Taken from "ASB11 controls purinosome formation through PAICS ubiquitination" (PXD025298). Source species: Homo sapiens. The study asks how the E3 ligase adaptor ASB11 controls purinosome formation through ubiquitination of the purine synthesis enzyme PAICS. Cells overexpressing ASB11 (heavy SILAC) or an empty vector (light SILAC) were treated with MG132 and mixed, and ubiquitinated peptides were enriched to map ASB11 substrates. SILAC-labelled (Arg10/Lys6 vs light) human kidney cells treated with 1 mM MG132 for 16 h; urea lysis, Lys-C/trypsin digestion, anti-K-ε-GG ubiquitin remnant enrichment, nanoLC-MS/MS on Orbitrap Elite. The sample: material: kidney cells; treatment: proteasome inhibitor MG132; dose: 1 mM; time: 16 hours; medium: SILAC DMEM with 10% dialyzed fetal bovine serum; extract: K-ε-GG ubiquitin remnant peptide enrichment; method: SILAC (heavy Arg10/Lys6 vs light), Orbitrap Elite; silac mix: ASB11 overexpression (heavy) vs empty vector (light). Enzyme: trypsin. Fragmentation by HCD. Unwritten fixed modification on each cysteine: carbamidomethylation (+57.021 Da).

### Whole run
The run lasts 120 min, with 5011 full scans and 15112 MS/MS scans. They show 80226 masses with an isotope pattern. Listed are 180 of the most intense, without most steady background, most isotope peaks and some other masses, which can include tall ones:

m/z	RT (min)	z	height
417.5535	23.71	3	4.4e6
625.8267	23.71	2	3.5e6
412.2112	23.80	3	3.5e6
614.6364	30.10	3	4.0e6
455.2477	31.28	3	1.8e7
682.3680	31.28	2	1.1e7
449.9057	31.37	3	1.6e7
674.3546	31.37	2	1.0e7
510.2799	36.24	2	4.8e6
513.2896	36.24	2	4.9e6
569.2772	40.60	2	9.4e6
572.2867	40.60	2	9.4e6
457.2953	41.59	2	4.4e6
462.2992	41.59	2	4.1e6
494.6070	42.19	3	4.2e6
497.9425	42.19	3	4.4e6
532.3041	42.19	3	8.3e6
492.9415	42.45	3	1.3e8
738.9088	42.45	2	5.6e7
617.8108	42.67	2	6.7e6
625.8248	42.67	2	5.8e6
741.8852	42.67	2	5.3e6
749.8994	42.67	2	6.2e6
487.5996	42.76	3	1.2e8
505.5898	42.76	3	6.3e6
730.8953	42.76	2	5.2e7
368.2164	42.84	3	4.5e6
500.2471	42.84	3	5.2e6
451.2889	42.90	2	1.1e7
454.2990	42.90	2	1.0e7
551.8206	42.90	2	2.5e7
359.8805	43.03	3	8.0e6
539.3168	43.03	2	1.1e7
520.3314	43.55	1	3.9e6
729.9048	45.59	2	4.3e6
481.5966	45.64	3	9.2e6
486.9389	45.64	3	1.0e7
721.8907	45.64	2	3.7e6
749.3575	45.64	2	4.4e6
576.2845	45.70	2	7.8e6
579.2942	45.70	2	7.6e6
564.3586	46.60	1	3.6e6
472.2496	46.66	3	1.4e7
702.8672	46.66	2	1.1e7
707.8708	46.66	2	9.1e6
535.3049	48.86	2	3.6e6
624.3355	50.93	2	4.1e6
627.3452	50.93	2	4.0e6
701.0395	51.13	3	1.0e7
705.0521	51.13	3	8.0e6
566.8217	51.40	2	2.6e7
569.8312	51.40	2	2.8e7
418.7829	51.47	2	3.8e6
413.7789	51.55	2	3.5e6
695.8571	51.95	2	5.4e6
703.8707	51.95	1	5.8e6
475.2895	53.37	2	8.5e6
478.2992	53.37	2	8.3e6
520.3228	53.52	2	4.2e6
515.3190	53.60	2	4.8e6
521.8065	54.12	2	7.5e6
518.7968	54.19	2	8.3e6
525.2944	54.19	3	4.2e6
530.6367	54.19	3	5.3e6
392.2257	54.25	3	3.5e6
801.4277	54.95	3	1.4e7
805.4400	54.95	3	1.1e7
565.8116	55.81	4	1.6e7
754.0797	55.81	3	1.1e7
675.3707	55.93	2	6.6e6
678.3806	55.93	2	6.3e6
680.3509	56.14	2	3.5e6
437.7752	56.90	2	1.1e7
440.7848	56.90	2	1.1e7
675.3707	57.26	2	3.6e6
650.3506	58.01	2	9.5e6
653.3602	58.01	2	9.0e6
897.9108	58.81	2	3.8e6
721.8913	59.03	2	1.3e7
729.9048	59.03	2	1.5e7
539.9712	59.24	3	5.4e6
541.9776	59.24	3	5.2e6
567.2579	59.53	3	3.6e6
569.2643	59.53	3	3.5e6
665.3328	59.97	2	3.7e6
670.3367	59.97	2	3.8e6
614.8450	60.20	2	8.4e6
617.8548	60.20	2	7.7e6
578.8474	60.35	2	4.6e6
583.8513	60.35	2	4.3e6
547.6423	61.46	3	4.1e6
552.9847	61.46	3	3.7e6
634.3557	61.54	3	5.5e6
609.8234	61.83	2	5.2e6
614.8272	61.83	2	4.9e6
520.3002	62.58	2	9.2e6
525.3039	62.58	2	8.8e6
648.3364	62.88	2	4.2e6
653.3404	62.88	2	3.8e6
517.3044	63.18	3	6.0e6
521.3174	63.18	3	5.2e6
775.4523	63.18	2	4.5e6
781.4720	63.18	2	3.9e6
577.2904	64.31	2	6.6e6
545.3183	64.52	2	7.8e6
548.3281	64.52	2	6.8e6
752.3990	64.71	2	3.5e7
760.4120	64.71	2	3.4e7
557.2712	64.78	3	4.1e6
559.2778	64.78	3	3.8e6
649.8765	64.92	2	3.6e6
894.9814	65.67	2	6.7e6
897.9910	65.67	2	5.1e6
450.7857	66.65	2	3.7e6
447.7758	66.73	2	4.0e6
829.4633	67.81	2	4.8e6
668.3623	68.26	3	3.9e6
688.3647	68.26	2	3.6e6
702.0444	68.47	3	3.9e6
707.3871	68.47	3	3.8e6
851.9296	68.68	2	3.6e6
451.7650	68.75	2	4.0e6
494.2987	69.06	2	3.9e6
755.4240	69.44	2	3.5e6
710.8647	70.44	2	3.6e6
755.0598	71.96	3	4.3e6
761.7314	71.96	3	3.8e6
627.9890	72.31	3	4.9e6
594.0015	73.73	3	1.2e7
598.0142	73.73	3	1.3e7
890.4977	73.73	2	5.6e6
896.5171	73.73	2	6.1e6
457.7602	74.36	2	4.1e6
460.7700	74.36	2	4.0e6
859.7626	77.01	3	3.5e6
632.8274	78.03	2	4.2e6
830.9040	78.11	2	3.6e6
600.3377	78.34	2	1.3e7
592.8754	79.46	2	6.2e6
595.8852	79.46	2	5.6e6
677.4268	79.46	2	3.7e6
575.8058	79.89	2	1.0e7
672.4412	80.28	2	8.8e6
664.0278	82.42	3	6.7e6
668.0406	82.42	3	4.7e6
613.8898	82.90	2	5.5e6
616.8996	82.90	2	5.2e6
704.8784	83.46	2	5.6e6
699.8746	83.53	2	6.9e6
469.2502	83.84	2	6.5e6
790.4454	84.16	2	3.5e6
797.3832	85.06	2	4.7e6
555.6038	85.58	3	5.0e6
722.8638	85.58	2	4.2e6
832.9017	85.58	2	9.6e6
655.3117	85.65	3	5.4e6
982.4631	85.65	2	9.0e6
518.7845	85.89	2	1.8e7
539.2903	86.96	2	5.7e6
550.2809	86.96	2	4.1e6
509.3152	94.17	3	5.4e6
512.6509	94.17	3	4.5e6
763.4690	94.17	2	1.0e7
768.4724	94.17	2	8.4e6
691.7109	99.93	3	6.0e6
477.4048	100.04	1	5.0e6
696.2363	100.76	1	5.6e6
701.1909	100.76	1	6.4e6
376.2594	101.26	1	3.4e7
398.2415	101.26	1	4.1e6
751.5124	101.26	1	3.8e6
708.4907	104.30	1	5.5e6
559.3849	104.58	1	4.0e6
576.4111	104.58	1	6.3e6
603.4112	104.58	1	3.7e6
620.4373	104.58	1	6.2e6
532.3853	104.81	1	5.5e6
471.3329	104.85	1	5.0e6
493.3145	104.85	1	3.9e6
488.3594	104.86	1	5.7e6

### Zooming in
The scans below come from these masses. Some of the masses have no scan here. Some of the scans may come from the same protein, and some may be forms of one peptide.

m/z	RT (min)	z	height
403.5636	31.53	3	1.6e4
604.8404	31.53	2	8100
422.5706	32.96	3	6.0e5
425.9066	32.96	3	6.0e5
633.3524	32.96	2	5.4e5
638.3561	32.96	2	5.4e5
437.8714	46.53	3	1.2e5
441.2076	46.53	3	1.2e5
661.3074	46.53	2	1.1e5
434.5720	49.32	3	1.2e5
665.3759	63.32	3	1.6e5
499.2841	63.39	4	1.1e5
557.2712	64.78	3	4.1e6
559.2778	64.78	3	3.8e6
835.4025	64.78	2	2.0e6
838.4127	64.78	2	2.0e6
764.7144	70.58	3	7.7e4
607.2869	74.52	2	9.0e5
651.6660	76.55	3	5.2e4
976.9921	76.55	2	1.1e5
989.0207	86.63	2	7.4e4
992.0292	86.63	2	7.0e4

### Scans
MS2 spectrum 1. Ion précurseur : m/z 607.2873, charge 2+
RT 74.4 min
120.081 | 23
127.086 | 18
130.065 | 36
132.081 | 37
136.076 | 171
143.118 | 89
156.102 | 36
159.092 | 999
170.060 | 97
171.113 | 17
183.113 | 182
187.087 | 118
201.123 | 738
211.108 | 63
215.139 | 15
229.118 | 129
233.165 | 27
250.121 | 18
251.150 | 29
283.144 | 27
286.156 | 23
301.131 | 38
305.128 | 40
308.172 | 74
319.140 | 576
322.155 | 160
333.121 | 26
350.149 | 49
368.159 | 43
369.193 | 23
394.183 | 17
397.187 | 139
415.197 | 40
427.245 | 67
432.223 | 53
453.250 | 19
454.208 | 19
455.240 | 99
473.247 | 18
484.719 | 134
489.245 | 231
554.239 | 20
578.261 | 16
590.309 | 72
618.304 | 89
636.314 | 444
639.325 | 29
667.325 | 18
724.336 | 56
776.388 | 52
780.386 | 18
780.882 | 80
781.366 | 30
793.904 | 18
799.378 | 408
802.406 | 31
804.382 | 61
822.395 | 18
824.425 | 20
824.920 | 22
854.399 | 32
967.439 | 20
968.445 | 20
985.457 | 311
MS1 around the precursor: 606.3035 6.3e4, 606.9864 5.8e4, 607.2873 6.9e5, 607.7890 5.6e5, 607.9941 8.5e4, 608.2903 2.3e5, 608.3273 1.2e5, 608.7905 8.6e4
Fragment annotation: 319.140 y2, 432.223 y3, 489.245 y4, 636.314 y5, 799.378 y6, 985.457 y7, 229.118 b2, 415.197 b3, 578.261 b4, 301.131 y2-H2O, 211.108 b2-H2O, 397.187 b3-H2O, 201.123 a2, 143.118 internal GL-CO, 171.113 internal GL, 251.150 internal LH, 286.156 internal VW, 308.172 internal GLH, 322.155 internal WY-CO, 350.149 internal WY, 368.159 internal YFG, 455.240 internal FGLH, 554.239 internal WYFG, 120.081 Imm-F, 136.076 Imm-Y, 159.092 Imm-W
Candidates, best first:
1. EVWYFGLHY: confident
From: Ezrin (EZR, P15311)

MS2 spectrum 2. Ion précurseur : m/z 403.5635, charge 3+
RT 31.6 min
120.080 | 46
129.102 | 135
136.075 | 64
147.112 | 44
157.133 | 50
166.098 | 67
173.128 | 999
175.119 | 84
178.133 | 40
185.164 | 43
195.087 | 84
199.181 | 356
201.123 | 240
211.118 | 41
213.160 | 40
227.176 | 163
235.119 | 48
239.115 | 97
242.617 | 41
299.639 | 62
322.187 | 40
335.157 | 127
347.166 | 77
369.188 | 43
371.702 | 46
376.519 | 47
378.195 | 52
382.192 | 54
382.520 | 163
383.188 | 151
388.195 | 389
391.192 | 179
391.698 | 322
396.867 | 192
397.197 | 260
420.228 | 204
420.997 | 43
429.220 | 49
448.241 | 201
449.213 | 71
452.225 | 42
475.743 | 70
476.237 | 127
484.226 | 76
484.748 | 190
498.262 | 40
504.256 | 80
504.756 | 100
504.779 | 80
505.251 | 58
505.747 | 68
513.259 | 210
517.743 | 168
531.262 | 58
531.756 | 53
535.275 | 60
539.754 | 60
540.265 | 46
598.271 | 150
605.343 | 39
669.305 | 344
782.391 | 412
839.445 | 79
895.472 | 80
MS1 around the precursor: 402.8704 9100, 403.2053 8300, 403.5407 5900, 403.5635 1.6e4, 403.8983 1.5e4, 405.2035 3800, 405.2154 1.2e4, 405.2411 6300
Fragment annotation: 175.119 y1, 347.166 y3, 484.226 y4, 242.617 y4^2, 598.271 y5, 299.639 y5^2, 669.305 y6, 335.157 y6^2, 782.391 y7, 391.698 y7^2, 895.472 y8, 448.241 y8^2, 504.779 y9^2, 201.123 b2, 383.188 y7-NH3^2, 173.128 a2, 185.164 internal VI-CO, 195.087 internal HG, 199.181 internal II-CO, 213.160 internal VI, 227.176 internal II
Candidates, best first:
1. TVIIIANHGDR: confident
From: UTP--glucose-1-phosphate uridylyltransferase (UGP2, Q16851)

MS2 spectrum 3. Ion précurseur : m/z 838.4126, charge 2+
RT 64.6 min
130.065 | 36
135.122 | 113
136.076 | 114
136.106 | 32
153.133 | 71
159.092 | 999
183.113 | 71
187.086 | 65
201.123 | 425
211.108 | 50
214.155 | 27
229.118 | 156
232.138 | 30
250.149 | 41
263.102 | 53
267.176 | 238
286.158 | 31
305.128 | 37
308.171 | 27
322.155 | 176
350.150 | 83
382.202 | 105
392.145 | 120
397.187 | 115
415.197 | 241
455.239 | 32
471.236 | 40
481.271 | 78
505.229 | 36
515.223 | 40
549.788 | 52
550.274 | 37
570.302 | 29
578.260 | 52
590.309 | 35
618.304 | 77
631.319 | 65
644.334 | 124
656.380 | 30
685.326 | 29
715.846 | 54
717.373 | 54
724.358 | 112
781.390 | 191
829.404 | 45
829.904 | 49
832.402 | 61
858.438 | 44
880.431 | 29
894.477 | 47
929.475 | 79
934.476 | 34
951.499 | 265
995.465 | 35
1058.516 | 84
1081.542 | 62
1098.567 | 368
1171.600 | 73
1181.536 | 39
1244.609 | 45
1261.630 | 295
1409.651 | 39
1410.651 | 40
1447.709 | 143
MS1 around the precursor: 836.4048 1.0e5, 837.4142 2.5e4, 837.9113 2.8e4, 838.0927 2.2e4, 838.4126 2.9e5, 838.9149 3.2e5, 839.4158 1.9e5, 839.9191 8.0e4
Against scan 1, this peptide measures about 462.25 Da heavier. Shared peaks include that scan's b2, b3 and b4. Shifted by that mass: that scan's y2 to 781.390 (y6 here), y3 to 894.477 (y7 here), y4 to 951.499 (y8 here), y5 to 1098.567 (y9 here), y6 to 1261.630 (y10 here).
Fragment annotation: 153.133 y1, 267.176 y2, 382.202 y3, 481.271 y4, 644.334 y5, 781.390 y6, 894.477 y7, 951.499 y8, 1098.567 y9, 549.788 y9^2, 1261.630 y10, 631.319 y10^2, 1447.709 y11, 724.358 y11^2, 229.118 b2, 415.197 b3, 578.260 b4, 1409.651 b11, 135.122 y1-H2O, 136.106 y1-NH3, 250.149 y2-NH3, 934.476 y8-NH3, 1081.542 y9-NH3, 1244.609 y10-NH3, 715.846 y11-NH3^2, 211.108 b2-H2O, 397.187 b3-H2O, 201.123 a2, 550.274 a4, 829.404 prec-H2O^2, 829.904 prec-NH3^2, 286.158 internal VW, 308.171 internal GLH, 322.155 internal WY-CO, 350.150 internal WY, 455.239 internal FGLH, 471.236 internal GLHY, 515.223 internal HYVD, 136.076 Imm-Y, 159.092 Imm-W, 1410.651 b11 isotope
Candidates, best first:
1. EVWYFGLHYVDNK(+6): confident
From: Ezrin (EZR, P15311)

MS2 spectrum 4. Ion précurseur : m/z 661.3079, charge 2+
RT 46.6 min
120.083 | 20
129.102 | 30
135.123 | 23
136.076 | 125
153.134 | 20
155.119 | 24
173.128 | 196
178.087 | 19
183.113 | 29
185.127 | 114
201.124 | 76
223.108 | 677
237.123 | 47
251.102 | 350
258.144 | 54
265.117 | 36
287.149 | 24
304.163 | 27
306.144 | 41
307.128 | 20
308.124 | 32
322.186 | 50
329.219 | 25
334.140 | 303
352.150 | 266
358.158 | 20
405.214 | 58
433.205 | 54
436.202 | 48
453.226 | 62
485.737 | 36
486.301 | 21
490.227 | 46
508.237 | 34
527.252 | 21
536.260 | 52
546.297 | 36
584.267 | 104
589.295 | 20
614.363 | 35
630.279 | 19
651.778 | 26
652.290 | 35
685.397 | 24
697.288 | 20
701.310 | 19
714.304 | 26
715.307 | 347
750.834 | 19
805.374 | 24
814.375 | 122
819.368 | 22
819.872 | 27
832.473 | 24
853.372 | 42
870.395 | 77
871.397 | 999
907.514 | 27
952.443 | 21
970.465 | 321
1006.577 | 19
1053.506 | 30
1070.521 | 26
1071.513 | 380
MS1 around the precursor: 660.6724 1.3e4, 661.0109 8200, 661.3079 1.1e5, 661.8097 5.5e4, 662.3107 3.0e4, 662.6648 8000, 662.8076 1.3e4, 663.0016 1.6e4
Fragment annotation: 185.127 y1, 322.186 y2, 453.226 y3, 584.267 y4, 715.307 y5, 358.158 y5^2, 814.375 y6, 871.397 y7, 436.202 y7^2, 970.465 y8, 485.737 y8^2, 1071.513 y9, 536.260 y9^2, 251.102 b2, 352.150 b3, 508.237 b5, 1053.506 y9-H2O, 527.252 y9-H2O^2, 334.140 b3-H2O, 433.205 b4-H2O, 490.227 b5-H2O, 589.295 b6-H2O, 223.108 a2, 173.128 internal TV-CO, 183.113 internal TV-H2O, 201.124 internal TV, 237.123 internal YT-CO, 258.144 internal TVG, 265.117 internal YT, 136.076 Imm-Y
Candidates, best first:
1. SYTVGVMMMHR(+10): confident
From: Serpin H1 (SERPINH1, P50454)

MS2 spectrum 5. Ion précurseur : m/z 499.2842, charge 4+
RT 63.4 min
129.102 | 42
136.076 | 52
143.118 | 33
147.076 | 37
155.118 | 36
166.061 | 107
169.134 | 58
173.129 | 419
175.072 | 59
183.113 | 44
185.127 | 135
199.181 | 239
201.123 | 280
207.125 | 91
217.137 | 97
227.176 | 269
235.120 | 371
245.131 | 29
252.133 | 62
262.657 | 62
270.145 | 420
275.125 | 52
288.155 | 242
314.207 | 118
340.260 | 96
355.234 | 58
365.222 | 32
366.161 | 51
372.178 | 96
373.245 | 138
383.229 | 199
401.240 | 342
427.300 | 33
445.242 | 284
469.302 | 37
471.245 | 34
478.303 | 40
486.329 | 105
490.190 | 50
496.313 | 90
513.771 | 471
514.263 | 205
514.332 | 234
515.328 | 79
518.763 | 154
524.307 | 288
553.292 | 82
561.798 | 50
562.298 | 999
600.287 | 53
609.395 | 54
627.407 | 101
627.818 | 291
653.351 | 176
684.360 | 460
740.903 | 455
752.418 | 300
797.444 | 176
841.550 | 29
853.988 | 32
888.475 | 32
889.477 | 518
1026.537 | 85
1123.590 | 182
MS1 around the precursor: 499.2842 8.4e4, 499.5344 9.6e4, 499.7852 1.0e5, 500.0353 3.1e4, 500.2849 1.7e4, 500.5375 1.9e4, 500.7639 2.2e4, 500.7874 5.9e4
Fragment annotation: 185.127 y1, 524.307 y4, 262.657 y4^2, 653.351 y5, 752.418 y6, 889.477 y7, 445.242 y7^2, 1026.537 y8, 513.771 y8^2, 1123.590 y9, 562.298 y9^2, 627.818 y10^2, 684.360 y11^2, 740.903 y12^2, 797.444 y13^2, 853.988 y14^2, 201.123 b2, 288.155 b3, 401.240 b4, 627.407 b6, 553.292 y9-H2O^2, 183.113 b2-H2O, 270.145 b3-H2O, 383.229 b4-H2O, 496.313 b5-H2O, 609.395 b6-H2O, 173.129 a2, 373.245 a4, 147.076 internal SS-CO, 175.072 internal SS, 199.181 internal LI-CO, 207.125 internal PH-CO, 217.137 internal LM-CO, 227.176 internal LI, 235.120 internal PH, 245.131 internal LM, 275.125 internal HH, 314.207 internal SLI, 340.260 internal LII, 366.161 internal MPH, 372.178 internal PHH, 471.245 internal PHHV, 600.287 internal PHHVE
Candidates, best first:
1. LSSLIILMPHHVEPLER(+10): confident
From: Serpin H1 (SERPINH1, P50454)

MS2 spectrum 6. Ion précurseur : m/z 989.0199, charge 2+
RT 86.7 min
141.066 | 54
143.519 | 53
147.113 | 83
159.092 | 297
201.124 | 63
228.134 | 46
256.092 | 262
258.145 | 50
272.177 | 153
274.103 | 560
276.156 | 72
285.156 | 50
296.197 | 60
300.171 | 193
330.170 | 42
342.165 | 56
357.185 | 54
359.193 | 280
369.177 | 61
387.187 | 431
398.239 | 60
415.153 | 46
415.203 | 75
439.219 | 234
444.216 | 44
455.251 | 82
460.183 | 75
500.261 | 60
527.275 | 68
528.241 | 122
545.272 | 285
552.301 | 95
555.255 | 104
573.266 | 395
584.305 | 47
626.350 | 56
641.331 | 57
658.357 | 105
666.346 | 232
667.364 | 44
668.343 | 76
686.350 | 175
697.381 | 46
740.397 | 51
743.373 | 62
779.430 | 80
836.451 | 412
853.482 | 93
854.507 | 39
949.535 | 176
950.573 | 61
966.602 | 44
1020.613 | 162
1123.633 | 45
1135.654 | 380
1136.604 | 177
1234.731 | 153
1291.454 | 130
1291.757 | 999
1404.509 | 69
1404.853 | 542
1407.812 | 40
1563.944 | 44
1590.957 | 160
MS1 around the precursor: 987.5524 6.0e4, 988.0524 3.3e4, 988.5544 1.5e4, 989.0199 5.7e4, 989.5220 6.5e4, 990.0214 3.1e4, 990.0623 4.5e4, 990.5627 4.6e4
Fragment annotation: 147.113 y1, 276.156 y2, 439.219 y3, 552.301 y4, 666.346 y5, 779.430 y6, 836.451 y7, 949.535 y8, 274.103 b3, 387.187 b4, 573.266 b5, 686.350 b6, 743.373 b7, 258.145 y2-H2O, 141.066 b2-H2O, 256.092 b3-H2O, 369.177 b4-H2O, 555.255 b5-H2O, 668.343 b6-H2O, 359.193 a4, 545.272 a5, 658.357 a6, 228.134 internal LN, 272.177 internal LW-CO, 285.156 internal GLN, 300.171 internal LW, 330.170 internal TDL, 398.239 internal LGLN, 415.203 internal DLW, 159.092 Imm-W
Candidates, best first:
1. GTDLWLGVDALGLNIYEK: confident
From: Ezrin (EZR, P15311)

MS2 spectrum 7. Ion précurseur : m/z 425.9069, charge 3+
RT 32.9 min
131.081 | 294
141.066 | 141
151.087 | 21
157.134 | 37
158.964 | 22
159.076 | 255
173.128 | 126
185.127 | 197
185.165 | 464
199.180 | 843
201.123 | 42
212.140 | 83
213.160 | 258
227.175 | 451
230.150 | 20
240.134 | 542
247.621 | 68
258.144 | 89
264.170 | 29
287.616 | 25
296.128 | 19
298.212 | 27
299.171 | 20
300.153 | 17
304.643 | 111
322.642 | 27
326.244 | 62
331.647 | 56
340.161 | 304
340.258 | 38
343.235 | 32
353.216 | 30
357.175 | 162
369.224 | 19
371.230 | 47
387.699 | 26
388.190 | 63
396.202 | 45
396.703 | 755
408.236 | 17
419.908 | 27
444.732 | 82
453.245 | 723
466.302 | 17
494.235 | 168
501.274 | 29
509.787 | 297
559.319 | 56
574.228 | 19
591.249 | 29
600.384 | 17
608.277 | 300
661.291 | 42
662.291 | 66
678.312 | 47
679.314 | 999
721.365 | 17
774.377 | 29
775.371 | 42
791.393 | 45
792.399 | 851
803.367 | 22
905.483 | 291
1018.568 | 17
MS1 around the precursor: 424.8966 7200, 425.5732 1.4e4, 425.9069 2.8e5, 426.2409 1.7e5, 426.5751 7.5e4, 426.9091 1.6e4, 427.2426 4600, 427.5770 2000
Fragment annotation: 185.127 y1, 300.153 y2, 357.175 y3, 494.235 y4, 247.621 y4^2, 608.277 y5, 304.643 y5^2, 679.314 y6, 340.161 y6^2, 792.399 y7, 396.703 y7^2, 905.483 y8, 453.245 y8^2, 1018.568 y9, 509.787 y9^2, 559.319 y10^2, 159.076 b2, 258.144 b3, 371.230 b4, 591.249 y5-NH3, 296.128 y5-NH3^2, 662.291 y6-NH3, 331.647 y6-NH3^2, 775.371 y7-NH3, 387.699 y7-H2O^2, 388.190 y7-NH3^2, 444.732 y8-NH3^2, 501.274 y9-NH3^2, 141.066 b2-H2O, 240.134 b3-H2O, 353.216 b4-H2O, 466.302 b5-H2O, 131.081 a2, 230.150 a3, 343.235 a4, 419.908 prec-H2O^3, 173.128 internal TV-CO, 185.165 internal VI-CO, 199.180 internal II-CO, 201.123 internal TV, 213.160 internal VI, 227.175 internal II, 298.212 internal IIA, 299.171 internal IAN, 326.244 internal VII, 340.258 internal III
Candidates, best first:
1. GTVIIIANHGDR(+10): confident
From: UTP--glucose-1-phosphate uridylyltransferase (UGP2, Q16851)

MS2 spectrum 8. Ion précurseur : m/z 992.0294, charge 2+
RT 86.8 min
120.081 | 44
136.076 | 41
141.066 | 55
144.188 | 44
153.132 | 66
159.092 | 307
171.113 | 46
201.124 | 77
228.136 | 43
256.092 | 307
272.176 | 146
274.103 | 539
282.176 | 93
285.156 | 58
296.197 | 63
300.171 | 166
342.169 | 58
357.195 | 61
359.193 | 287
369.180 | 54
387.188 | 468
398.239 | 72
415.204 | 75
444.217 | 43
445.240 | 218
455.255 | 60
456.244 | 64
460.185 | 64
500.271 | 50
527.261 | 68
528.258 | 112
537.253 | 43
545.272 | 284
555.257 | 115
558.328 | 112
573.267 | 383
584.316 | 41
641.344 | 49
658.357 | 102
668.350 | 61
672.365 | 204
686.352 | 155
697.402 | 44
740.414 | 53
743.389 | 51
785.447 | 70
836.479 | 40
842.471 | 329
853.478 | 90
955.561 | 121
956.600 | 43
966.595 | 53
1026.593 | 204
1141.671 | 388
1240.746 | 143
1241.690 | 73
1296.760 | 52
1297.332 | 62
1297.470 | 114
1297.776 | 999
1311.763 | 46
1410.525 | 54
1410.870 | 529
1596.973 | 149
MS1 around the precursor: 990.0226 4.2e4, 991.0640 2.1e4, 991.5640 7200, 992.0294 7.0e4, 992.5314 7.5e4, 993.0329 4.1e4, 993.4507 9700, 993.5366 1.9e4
Compared with scan 6, this peptide measures about 6.02 Da heavier. Recurring here: that scan's b3, b4, b5 and b6. Shifted by that mass: that scan's y1 to 153.132, y2 to 282.176, y3 to 445.240, y4 to 558.328, y5 to 672.365.
Fragment annotation: 153.132 y1, 282.176 y2, 445.240 y3, 558.328 y4, 672.365 y5, 785.447 y6, 955.561 y8, 1026.593 y9, 274.103 b3, 387.188 b4, 573.267 b5, 686.352 b6, 141.066 b2-H2O, 256.092 b3-H2O, 369.180 b4-H2O, 555.257 b5-H2O, 359.193 a4, 545.272 a5, 658.357 a6, 171.113 internal LG, 228.136 internal LN, 272.176 internal LW-CO, 285.156 internal GLN, 300.171 internal LW, 357.195 internal WLG, 398.239 internal LGLN, 415.204 internal DLW, 136.076 Imm-Y, 159.092 Imm-W
Candidates, best first:
1. GTDLWLGVDALGLNIYEK(+6): confident
From: Ezrin (EZR, P15311)

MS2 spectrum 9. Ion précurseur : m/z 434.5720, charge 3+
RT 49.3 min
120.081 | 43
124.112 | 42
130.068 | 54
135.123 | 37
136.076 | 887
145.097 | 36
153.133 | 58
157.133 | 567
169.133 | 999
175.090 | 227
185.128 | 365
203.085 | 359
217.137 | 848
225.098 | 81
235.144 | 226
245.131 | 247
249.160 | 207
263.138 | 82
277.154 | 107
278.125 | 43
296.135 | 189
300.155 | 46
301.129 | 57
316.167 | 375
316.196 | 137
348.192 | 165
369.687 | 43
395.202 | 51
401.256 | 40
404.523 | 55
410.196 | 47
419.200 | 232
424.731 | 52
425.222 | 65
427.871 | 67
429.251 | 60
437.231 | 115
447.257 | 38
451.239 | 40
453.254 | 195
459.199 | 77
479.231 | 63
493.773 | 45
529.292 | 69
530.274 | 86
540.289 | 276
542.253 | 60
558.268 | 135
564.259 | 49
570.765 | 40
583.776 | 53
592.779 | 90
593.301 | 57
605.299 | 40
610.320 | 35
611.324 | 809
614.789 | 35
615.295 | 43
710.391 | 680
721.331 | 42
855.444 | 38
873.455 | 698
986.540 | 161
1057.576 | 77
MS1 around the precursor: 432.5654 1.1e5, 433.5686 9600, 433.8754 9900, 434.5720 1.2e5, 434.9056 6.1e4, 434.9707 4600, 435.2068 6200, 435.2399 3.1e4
Fragment annotation: 153.133 y1, 316.196 y2, 453.254 y3, 540.289 y4, 611.324 y5, 710.391 y6, 873.455 y7, 437.231 y7^2, 1057.576 y9, 529.292 y9^2, 245.131 b2, 316.167 b3, 429.251 b4, 135.123 y1-H2O, 855.444 y7-H2O, 217.137 a2, 401.256 a4, 157.133 internal AL-CO, 175.090 internal MA-CO, 185.128 internal AL, 203.085 internal MA, 225.098 internal SH, 235.144 internal YV-CO, 249.160 internal LY-CO, 263.138 internal YV, 277.154 internal LY, 278.125 internal ASH-H2O, 296.135 internal ASH, 301.129 internal HY, 348.192 internal ALY, 395.202 internal VASH, 447.257 internal ALYV, 459.199 internal ASHY, 479.231 internal MALY, 136.076 Imm-Y
Candidates, best first:
1. LMALYVASHYK(+6): confident
From: RNA cytidine acetyltransferase (NAT10, Q9H0A0)

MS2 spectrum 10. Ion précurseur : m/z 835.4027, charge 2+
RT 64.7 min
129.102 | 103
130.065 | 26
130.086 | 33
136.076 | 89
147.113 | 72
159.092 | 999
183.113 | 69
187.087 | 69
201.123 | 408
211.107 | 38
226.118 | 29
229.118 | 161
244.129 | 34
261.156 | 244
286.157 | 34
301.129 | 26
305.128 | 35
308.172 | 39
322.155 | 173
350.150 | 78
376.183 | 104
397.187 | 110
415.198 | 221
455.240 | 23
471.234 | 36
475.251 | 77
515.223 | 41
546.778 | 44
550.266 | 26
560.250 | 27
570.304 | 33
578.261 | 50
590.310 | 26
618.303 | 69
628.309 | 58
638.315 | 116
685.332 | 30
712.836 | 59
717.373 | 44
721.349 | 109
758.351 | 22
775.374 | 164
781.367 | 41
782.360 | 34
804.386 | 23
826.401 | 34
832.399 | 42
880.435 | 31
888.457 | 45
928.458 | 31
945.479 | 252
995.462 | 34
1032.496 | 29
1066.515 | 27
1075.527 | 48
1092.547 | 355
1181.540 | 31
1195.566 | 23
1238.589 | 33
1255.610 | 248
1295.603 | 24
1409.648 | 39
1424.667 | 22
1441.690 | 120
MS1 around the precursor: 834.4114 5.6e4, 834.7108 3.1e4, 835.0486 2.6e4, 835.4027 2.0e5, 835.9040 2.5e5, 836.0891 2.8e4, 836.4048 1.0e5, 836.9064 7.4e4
Compared with scan 3, this peptide measures about 6.02 Da lighter. Shared peaks include scan 3's b2, b3, b4 and b11. Moved by the same mass: scan 3's y1 to 147.113, y2 to 261.156, y3 to 376.183, y4 to 475.251, y5 to 638.315.
Fragment annotation: 147.113 y1, 261.156 y2, 376.183 y3, 475.251 y4, 638.315 y5, 775.374 y6, 888.457 y7, 945.479 y8, 1092.547 y9, 546.778 y9^2, 1255.610 y10, 628.309 y10^2, 1441.690 y11, 721.349 y11^2, 229.118 b2, 415.198 b3, 578.261 b4, 1032.496 b8, 1195.566 b9, 1409.648 b11, 129.102 y1-H2O, 130.086 y1-NH3, 244.129 y2-NH3, 758.351 y6-NH3, 928.458 y8-NH3, 1075.527 y9-NH3, 1238.589 y10-NH3, 1424.667 y11-NH3, 712.836 y11-NH3^2, 211.107 b2-H2O, 397.187 b3-H2O, 560.250 b4-H2O, 201.123 a2, 550.266 a4, 826.401 prec-H2O^2, 286.157 internal VW, 301.129 internal HY, 308.172 internal GLH, 322.155 internal WY-CO, 350.150 internal WY, 455.240 internal FGLH, 471.234 internal GLHY, 515.223 internal HYVD, 136.076 Imm-Y, 159.092 Imm-W
Candidates, best first:
1. EVWYFGLHYVDNK: confident
From: Ezrin (EZR, P15311)

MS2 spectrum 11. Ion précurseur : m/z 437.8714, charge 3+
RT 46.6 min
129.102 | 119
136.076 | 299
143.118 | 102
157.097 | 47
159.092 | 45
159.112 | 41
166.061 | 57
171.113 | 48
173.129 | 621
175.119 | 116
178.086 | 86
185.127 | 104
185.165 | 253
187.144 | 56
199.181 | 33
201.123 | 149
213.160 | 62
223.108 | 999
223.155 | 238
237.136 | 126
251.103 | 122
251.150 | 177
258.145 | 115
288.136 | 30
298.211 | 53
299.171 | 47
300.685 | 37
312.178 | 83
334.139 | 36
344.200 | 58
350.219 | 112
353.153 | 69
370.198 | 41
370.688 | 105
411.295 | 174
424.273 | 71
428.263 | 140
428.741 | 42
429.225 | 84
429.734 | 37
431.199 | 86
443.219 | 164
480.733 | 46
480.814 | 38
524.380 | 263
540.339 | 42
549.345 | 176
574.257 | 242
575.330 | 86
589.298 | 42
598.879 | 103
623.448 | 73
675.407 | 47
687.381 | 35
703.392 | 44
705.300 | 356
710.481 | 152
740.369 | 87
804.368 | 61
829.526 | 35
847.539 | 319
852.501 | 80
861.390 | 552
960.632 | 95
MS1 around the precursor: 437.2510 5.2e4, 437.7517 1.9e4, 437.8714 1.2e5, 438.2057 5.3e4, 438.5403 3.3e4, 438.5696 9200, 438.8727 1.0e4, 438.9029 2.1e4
Compared with scan 4, this peptide measures about 10.01 Da lighter. Shared peaks include that scan's b2. Shifted by that mass: that scan's y1 to 175.119, y2 to 312.178, y3 to 443.219, y4 to 574.257, y5 to 705.300.
Fragment annotation: 175.119 y1, 312.178 y2, 443.219 y3, 574.257 y4, 705.300 y5, 353.153 y5^2, 804.368 y6, 861.390 y7, 431.199 y7^2, 480.733 y8^2, 251.103 b2, 334.139 b3-H2O, 589.298 b6-H2O, 223.108 a2, 258.145 internal TVG, 288.136 internal GVM, 136.076 Imm-Y
Candidates, best first:
1. SYTVGVMMMHR: confident
From: Serpin H1 (SERPINH1, P50454)

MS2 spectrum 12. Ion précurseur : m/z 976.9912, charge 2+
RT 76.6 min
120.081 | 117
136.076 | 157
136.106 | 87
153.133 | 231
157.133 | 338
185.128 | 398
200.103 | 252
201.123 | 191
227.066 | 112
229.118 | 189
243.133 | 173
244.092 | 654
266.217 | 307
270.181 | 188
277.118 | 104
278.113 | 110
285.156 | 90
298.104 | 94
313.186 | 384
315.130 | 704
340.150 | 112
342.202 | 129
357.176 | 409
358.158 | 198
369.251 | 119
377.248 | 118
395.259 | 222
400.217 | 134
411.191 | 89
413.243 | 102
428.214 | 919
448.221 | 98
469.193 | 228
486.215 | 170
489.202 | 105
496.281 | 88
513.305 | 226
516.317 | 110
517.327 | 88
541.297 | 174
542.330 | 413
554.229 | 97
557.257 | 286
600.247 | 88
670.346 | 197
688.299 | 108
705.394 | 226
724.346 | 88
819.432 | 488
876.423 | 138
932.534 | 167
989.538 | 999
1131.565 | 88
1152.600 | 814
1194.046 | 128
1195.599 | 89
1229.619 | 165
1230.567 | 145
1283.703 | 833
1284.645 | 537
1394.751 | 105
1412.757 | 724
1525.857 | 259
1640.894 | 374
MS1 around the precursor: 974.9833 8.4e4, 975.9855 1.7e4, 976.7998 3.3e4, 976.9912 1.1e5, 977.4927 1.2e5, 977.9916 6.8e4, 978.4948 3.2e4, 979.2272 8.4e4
Fragment annotation: 153.133 y1, 266.217 y2, 395.259 y3, 542.330 y4, 705.394 y5, 819.432 y6, 989.538 y8, 1152.600 y9, 185.128 b2, 313.186 b3, 428.214 b4, 541.297 b5, 670.346 b6, 136.106 y1-NH3, 377.248 y3-H2O, 876.423 y14-NH3^2, 411.191 b4-NH3, 157.133 a2, 400.217 a4, 513.305 a5, 200.103 internal AQ, 201.123 internal DL-CO, 229.118 internal DL, 243.133 internal LE, 244.092 internal QD, 277.118 internal FE, 278.113 internal NY, 285.156 internal GIN, 315.130 internal AQD, 340.150 internal DLE-H2O, 357.176 internal QDL, 358.158 internal DLE, 448.221 internal YGIN, 486.215 internal QDLE, 489.202 internal DLEM, 554.229 internal NYFE, 120.081 Imm-F, 136.076 Imm-Y
Candidates, best first:
1. IAQDLEMYGINYFEIK(+6): confident
From: Ezrin (EZR, P15311)

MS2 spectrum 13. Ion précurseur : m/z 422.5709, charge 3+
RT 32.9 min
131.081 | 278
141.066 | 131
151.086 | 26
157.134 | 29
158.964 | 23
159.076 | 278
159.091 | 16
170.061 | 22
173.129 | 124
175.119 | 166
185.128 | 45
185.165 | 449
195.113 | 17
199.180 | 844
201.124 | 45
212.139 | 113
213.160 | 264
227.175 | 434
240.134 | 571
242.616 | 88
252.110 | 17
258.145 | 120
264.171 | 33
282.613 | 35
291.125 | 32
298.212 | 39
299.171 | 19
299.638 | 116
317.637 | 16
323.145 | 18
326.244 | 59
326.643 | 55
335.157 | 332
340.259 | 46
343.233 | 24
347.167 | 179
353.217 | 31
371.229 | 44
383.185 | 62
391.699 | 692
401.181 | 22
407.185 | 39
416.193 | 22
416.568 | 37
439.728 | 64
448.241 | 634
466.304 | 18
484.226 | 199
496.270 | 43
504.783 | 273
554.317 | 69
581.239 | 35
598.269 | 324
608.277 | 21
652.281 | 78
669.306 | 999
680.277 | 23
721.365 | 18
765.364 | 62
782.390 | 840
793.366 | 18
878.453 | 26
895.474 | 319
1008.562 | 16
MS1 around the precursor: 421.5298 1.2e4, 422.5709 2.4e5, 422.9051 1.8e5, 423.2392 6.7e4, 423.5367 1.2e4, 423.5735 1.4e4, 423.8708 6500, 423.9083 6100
Compared with scan 7, the neutral mass is about 10.01 Da lighter. The peaks in common include that scan's b2, b3 and b4. Moved by the same mass, divided by the ion's charge: scan 7's y1 to 175.119, y3 to 347.167, y4 to 484.226, y4^2 to 242.616, y5 to 598.269.
Fragment annotation: 175.119 y1, 347.167 y3, 484.226 y4, 242.616 y4^2, 598.269 y5, 299.638 y5^2, 669.306 y6, 335.157 y6^2, 782.390 y7, 391.699 y7^2, 895.474 y8, 448.241 y8^2, 1008.562 y9, 504.783 y9^2, 554.317 y10^2, 159.076 b2, 258.145 b3, 371.229 b4, 581.239 y5-NH3, 291.125 y5-NH3^2, 652.281 y6-NH3, 326.643 y6-NH3^2, 765.364 y7-NH3, 383.185 y7-NH3^2, 878.453 y8-NH3, 439.728 y8-NH3^2, 496.270 y9-NH3^2, 141.066 b2-H2O, 240.134 b3-H2O, 353.217 b4-H2O, 466.304 b5-H2O, 131.081 a2, 343.233 a4, 416.568 prec-H2O^3, 157.134 internal IA-CO, 173.129 internal TV-CO, 185.128 internal IA, 185.165 internal VI-CO, 199.180 internal II-CO, 201.124 internal TV, 213.160 internal VI, 227.175 internal II, 252.110 internal NH, 298.212 internal IIA, 299.171 internal IAN, 323.145 internal ANH, 326.244 internal VII, 340.259 internal III
Candidates, best first:
1. GTVIIIANHGDR: confident
From: UTP--glucose-1-phosphate uridylyltransferase (UGP2, Q16851)

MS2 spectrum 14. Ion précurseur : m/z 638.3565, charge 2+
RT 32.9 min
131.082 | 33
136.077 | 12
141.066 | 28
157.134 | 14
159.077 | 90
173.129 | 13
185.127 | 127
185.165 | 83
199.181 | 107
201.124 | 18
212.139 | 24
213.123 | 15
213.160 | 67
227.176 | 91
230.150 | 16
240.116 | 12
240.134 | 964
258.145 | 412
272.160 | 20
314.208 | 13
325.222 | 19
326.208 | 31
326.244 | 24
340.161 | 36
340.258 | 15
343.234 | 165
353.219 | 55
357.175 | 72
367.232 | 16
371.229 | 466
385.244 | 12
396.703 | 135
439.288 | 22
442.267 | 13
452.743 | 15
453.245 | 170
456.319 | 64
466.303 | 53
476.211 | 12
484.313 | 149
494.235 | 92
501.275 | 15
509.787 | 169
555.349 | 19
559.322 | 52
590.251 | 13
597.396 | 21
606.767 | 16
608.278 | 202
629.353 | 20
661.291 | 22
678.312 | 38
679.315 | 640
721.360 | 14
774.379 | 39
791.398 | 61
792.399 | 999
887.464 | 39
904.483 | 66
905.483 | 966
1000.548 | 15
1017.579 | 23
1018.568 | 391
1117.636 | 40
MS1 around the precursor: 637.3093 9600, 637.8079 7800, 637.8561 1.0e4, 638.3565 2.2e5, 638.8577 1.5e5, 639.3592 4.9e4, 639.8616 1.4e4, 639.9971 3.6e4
The same neutral mass as scan 7, in a different charge state and at about the same time. Recurring here: that scan's y6^2, y7, y7^2, y8, y8^2, y9, y9^2 and y10^2.
Fragment annotation: 185.127 y1, 357.175 y3, 494.235 y4, 608.278 y5, 679.315 y6, 340.161 y6^2, 792.399 y7, 396.703 y7^2, 905.483 y8, 453.245 y8^2, 1018.568 y9, 509.787 y9^2, 1117.636 y10, 559.322 y10^2, 159.077 b2, 258.145 b3, 371.229 b4, 484.313 b5, 597.396 b6, 1000.548 y9-H2O, 501.275 y9-NH3^2, 141.066 b2-H2O, 240.134 b3-H2O, 353.219 b4-H2O, 466.303 b5-H2O, 131.082 a2, 230.150 a3, 343.234 a4, 456.319 a5, 629.353 prec-H2O^2, 173.129 internal TV-CO, 185.165 internal VI-CO, 199.181 internal II-CO, 201.124 internal TV, 213.160 internal VI, 227.176 internal II, 314.208 internal TVI, 326.244 internal VII, 340.258 internal III
Candidates, best first:
1. GTVIIIANHGDR(+10): confident
From: UTP--glucose-1-phosphate uridylyltransferase (UGP2, Q16851)

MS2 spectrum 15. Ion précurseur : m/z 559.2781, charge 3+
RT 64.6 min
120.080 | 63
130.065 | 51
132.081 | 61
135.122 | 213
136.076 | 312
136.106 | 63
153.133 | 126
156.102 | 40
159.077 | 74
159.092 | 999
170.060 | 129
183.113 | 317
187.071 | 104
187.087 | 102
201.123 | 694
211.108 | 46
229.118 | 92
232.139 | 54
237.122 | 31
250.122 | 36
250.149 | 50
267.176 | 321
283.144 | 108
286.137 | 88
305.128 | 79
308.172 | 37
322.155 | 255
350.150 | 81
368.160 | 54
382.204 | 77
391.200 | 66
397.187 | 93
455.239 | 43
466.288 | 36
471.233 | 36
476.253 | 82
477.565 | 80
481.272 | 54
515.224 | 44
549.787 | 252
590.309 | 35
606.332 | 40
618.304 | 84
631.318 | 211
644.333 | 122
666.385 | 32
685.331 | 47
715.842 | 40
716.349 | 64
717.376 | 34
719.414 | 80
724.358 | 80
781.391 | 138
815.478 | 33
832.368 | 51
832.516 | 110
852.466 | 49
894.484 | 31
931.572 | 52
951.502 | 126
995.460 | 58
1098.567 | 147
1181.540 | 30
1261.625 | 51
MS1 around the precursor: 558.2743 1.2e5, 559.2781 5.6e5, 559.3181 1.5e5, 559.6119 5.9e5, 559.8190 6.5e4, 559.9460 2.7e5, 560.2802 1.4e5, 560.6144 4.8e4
The same neutral mass as scan 3, in a different charge state and at about the same time. Shared peaks include that scan's y6, y7, y8, y9, y9^2, y10, y10^2 and y11^2.
Fragment annotation: 153.133 y1, 267.176 y2, 382.204 y3, 481.272 y4, 644.333 y5, 781.391 y6, 391.200 y6^2, 894.484 y7, 951.502 y8, 476.253 y8^2, 1098.567 y9, 549.787 y9^2, 1261.625 y10, 631.318 y10^2, 724.358 y11^2, 229.118 b2, 135.122 y1-H2O, 136.106 y1-NH3, 250.149 y2-NH3, 715.842 y11-NH3^2, 211.108 b2-H2O, 397.187 b3-H2O, 201.123 a2, 308.172 internal GLH, 322.155 internal WY-CO, 350.150 internal WY, 368.160 internal YFG, 455.239 internal FGLH, 471.233 internal GLHY, 515.224 internal HYVD, 120.080 Imm-F, 136.076 Imm-Y, 159.092 Imm-W, 716.349 y11-NH3^2 isotope
Candidates, best first:
1. EVWYFGLHYVDNK(+6): confident
From: Ezrin (EZR, P15311)

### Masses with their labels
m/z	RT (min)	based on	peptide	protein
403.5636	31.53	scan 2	TVIIIANHGDR	UGP2
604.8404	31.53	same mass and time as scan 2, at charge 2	TVIIIANHGDR	UGP2
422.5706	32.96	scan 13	GTVIIIANHGDR	UGP2
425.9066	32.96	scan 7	GTVIIIANHGDR(+10)	UGP2
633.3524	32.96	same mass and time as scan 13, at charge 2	GTVIIIANHGDR	UGP2
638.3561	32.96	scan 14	GTVIIIANHGDR(+10)	UGP2
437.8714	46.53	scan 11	SYTVGVMMMHR	SERPINH1
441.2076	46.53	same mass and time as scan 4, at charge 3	SYTVGVMMMHR(+10)	SERPINH1
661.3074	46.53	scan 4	SYTVGVMMMHR(+10)	SERPINH1
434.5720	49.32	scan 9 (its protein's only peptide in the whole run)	LMALYVASHYK(+6)	NAT10 (rests on one peptide)
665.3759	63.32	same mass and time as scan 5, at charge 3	LSSLIILMPHHVEPLER(+10)	SERPINH1
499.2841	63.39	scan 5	LSSLIILMPHHVEPLER(+10)	SERPINH1
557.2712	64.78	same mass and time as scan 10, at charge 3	EVWYFGLHYVDNK	EZR
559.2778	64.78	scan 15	EVWYFGLHYVDNK(+6)	EZR
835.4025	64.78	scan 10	EVWYFGLHYVDNK	EZR
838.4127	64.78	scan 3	EVWYFGLHYVDNK(+6)	EZR
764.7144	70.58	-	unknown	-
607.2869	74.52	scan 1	EVWYFGLHY	EZR
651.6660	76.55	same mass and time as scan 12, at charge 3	IAQDLEMYGINYFEIK(+6)	EZR
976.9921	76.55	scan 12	IAQDLEMYGINYFEIK(+6)	EZR
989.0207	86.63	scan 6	GTDLWLGVDALGLNIYEK	EZR
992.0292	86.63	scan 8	GTDLWLGVDALGLNIYEK(+6)	EZR

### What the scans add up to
- Scans 1, 3, 6, 8, 10, 12 and 15: 4 peptides of Ezrin (EZR, P15311). These scans cover residues 41-53, 194-209 and 213-230 of its 586 residues.
- Scans 2, 7, 13 and 14: 2 peptides of UTP--glucose-1-phosphate uridylyltransferase (UGP2, Q16851). These scans cover residues 474-485 of its 508 residues.
- Scans 4, 5 and 11: 2 peptides of Serpin H1 (SERPINH1, P50454). These scans cover residues 229-239 and 264-280 of its 418 residues.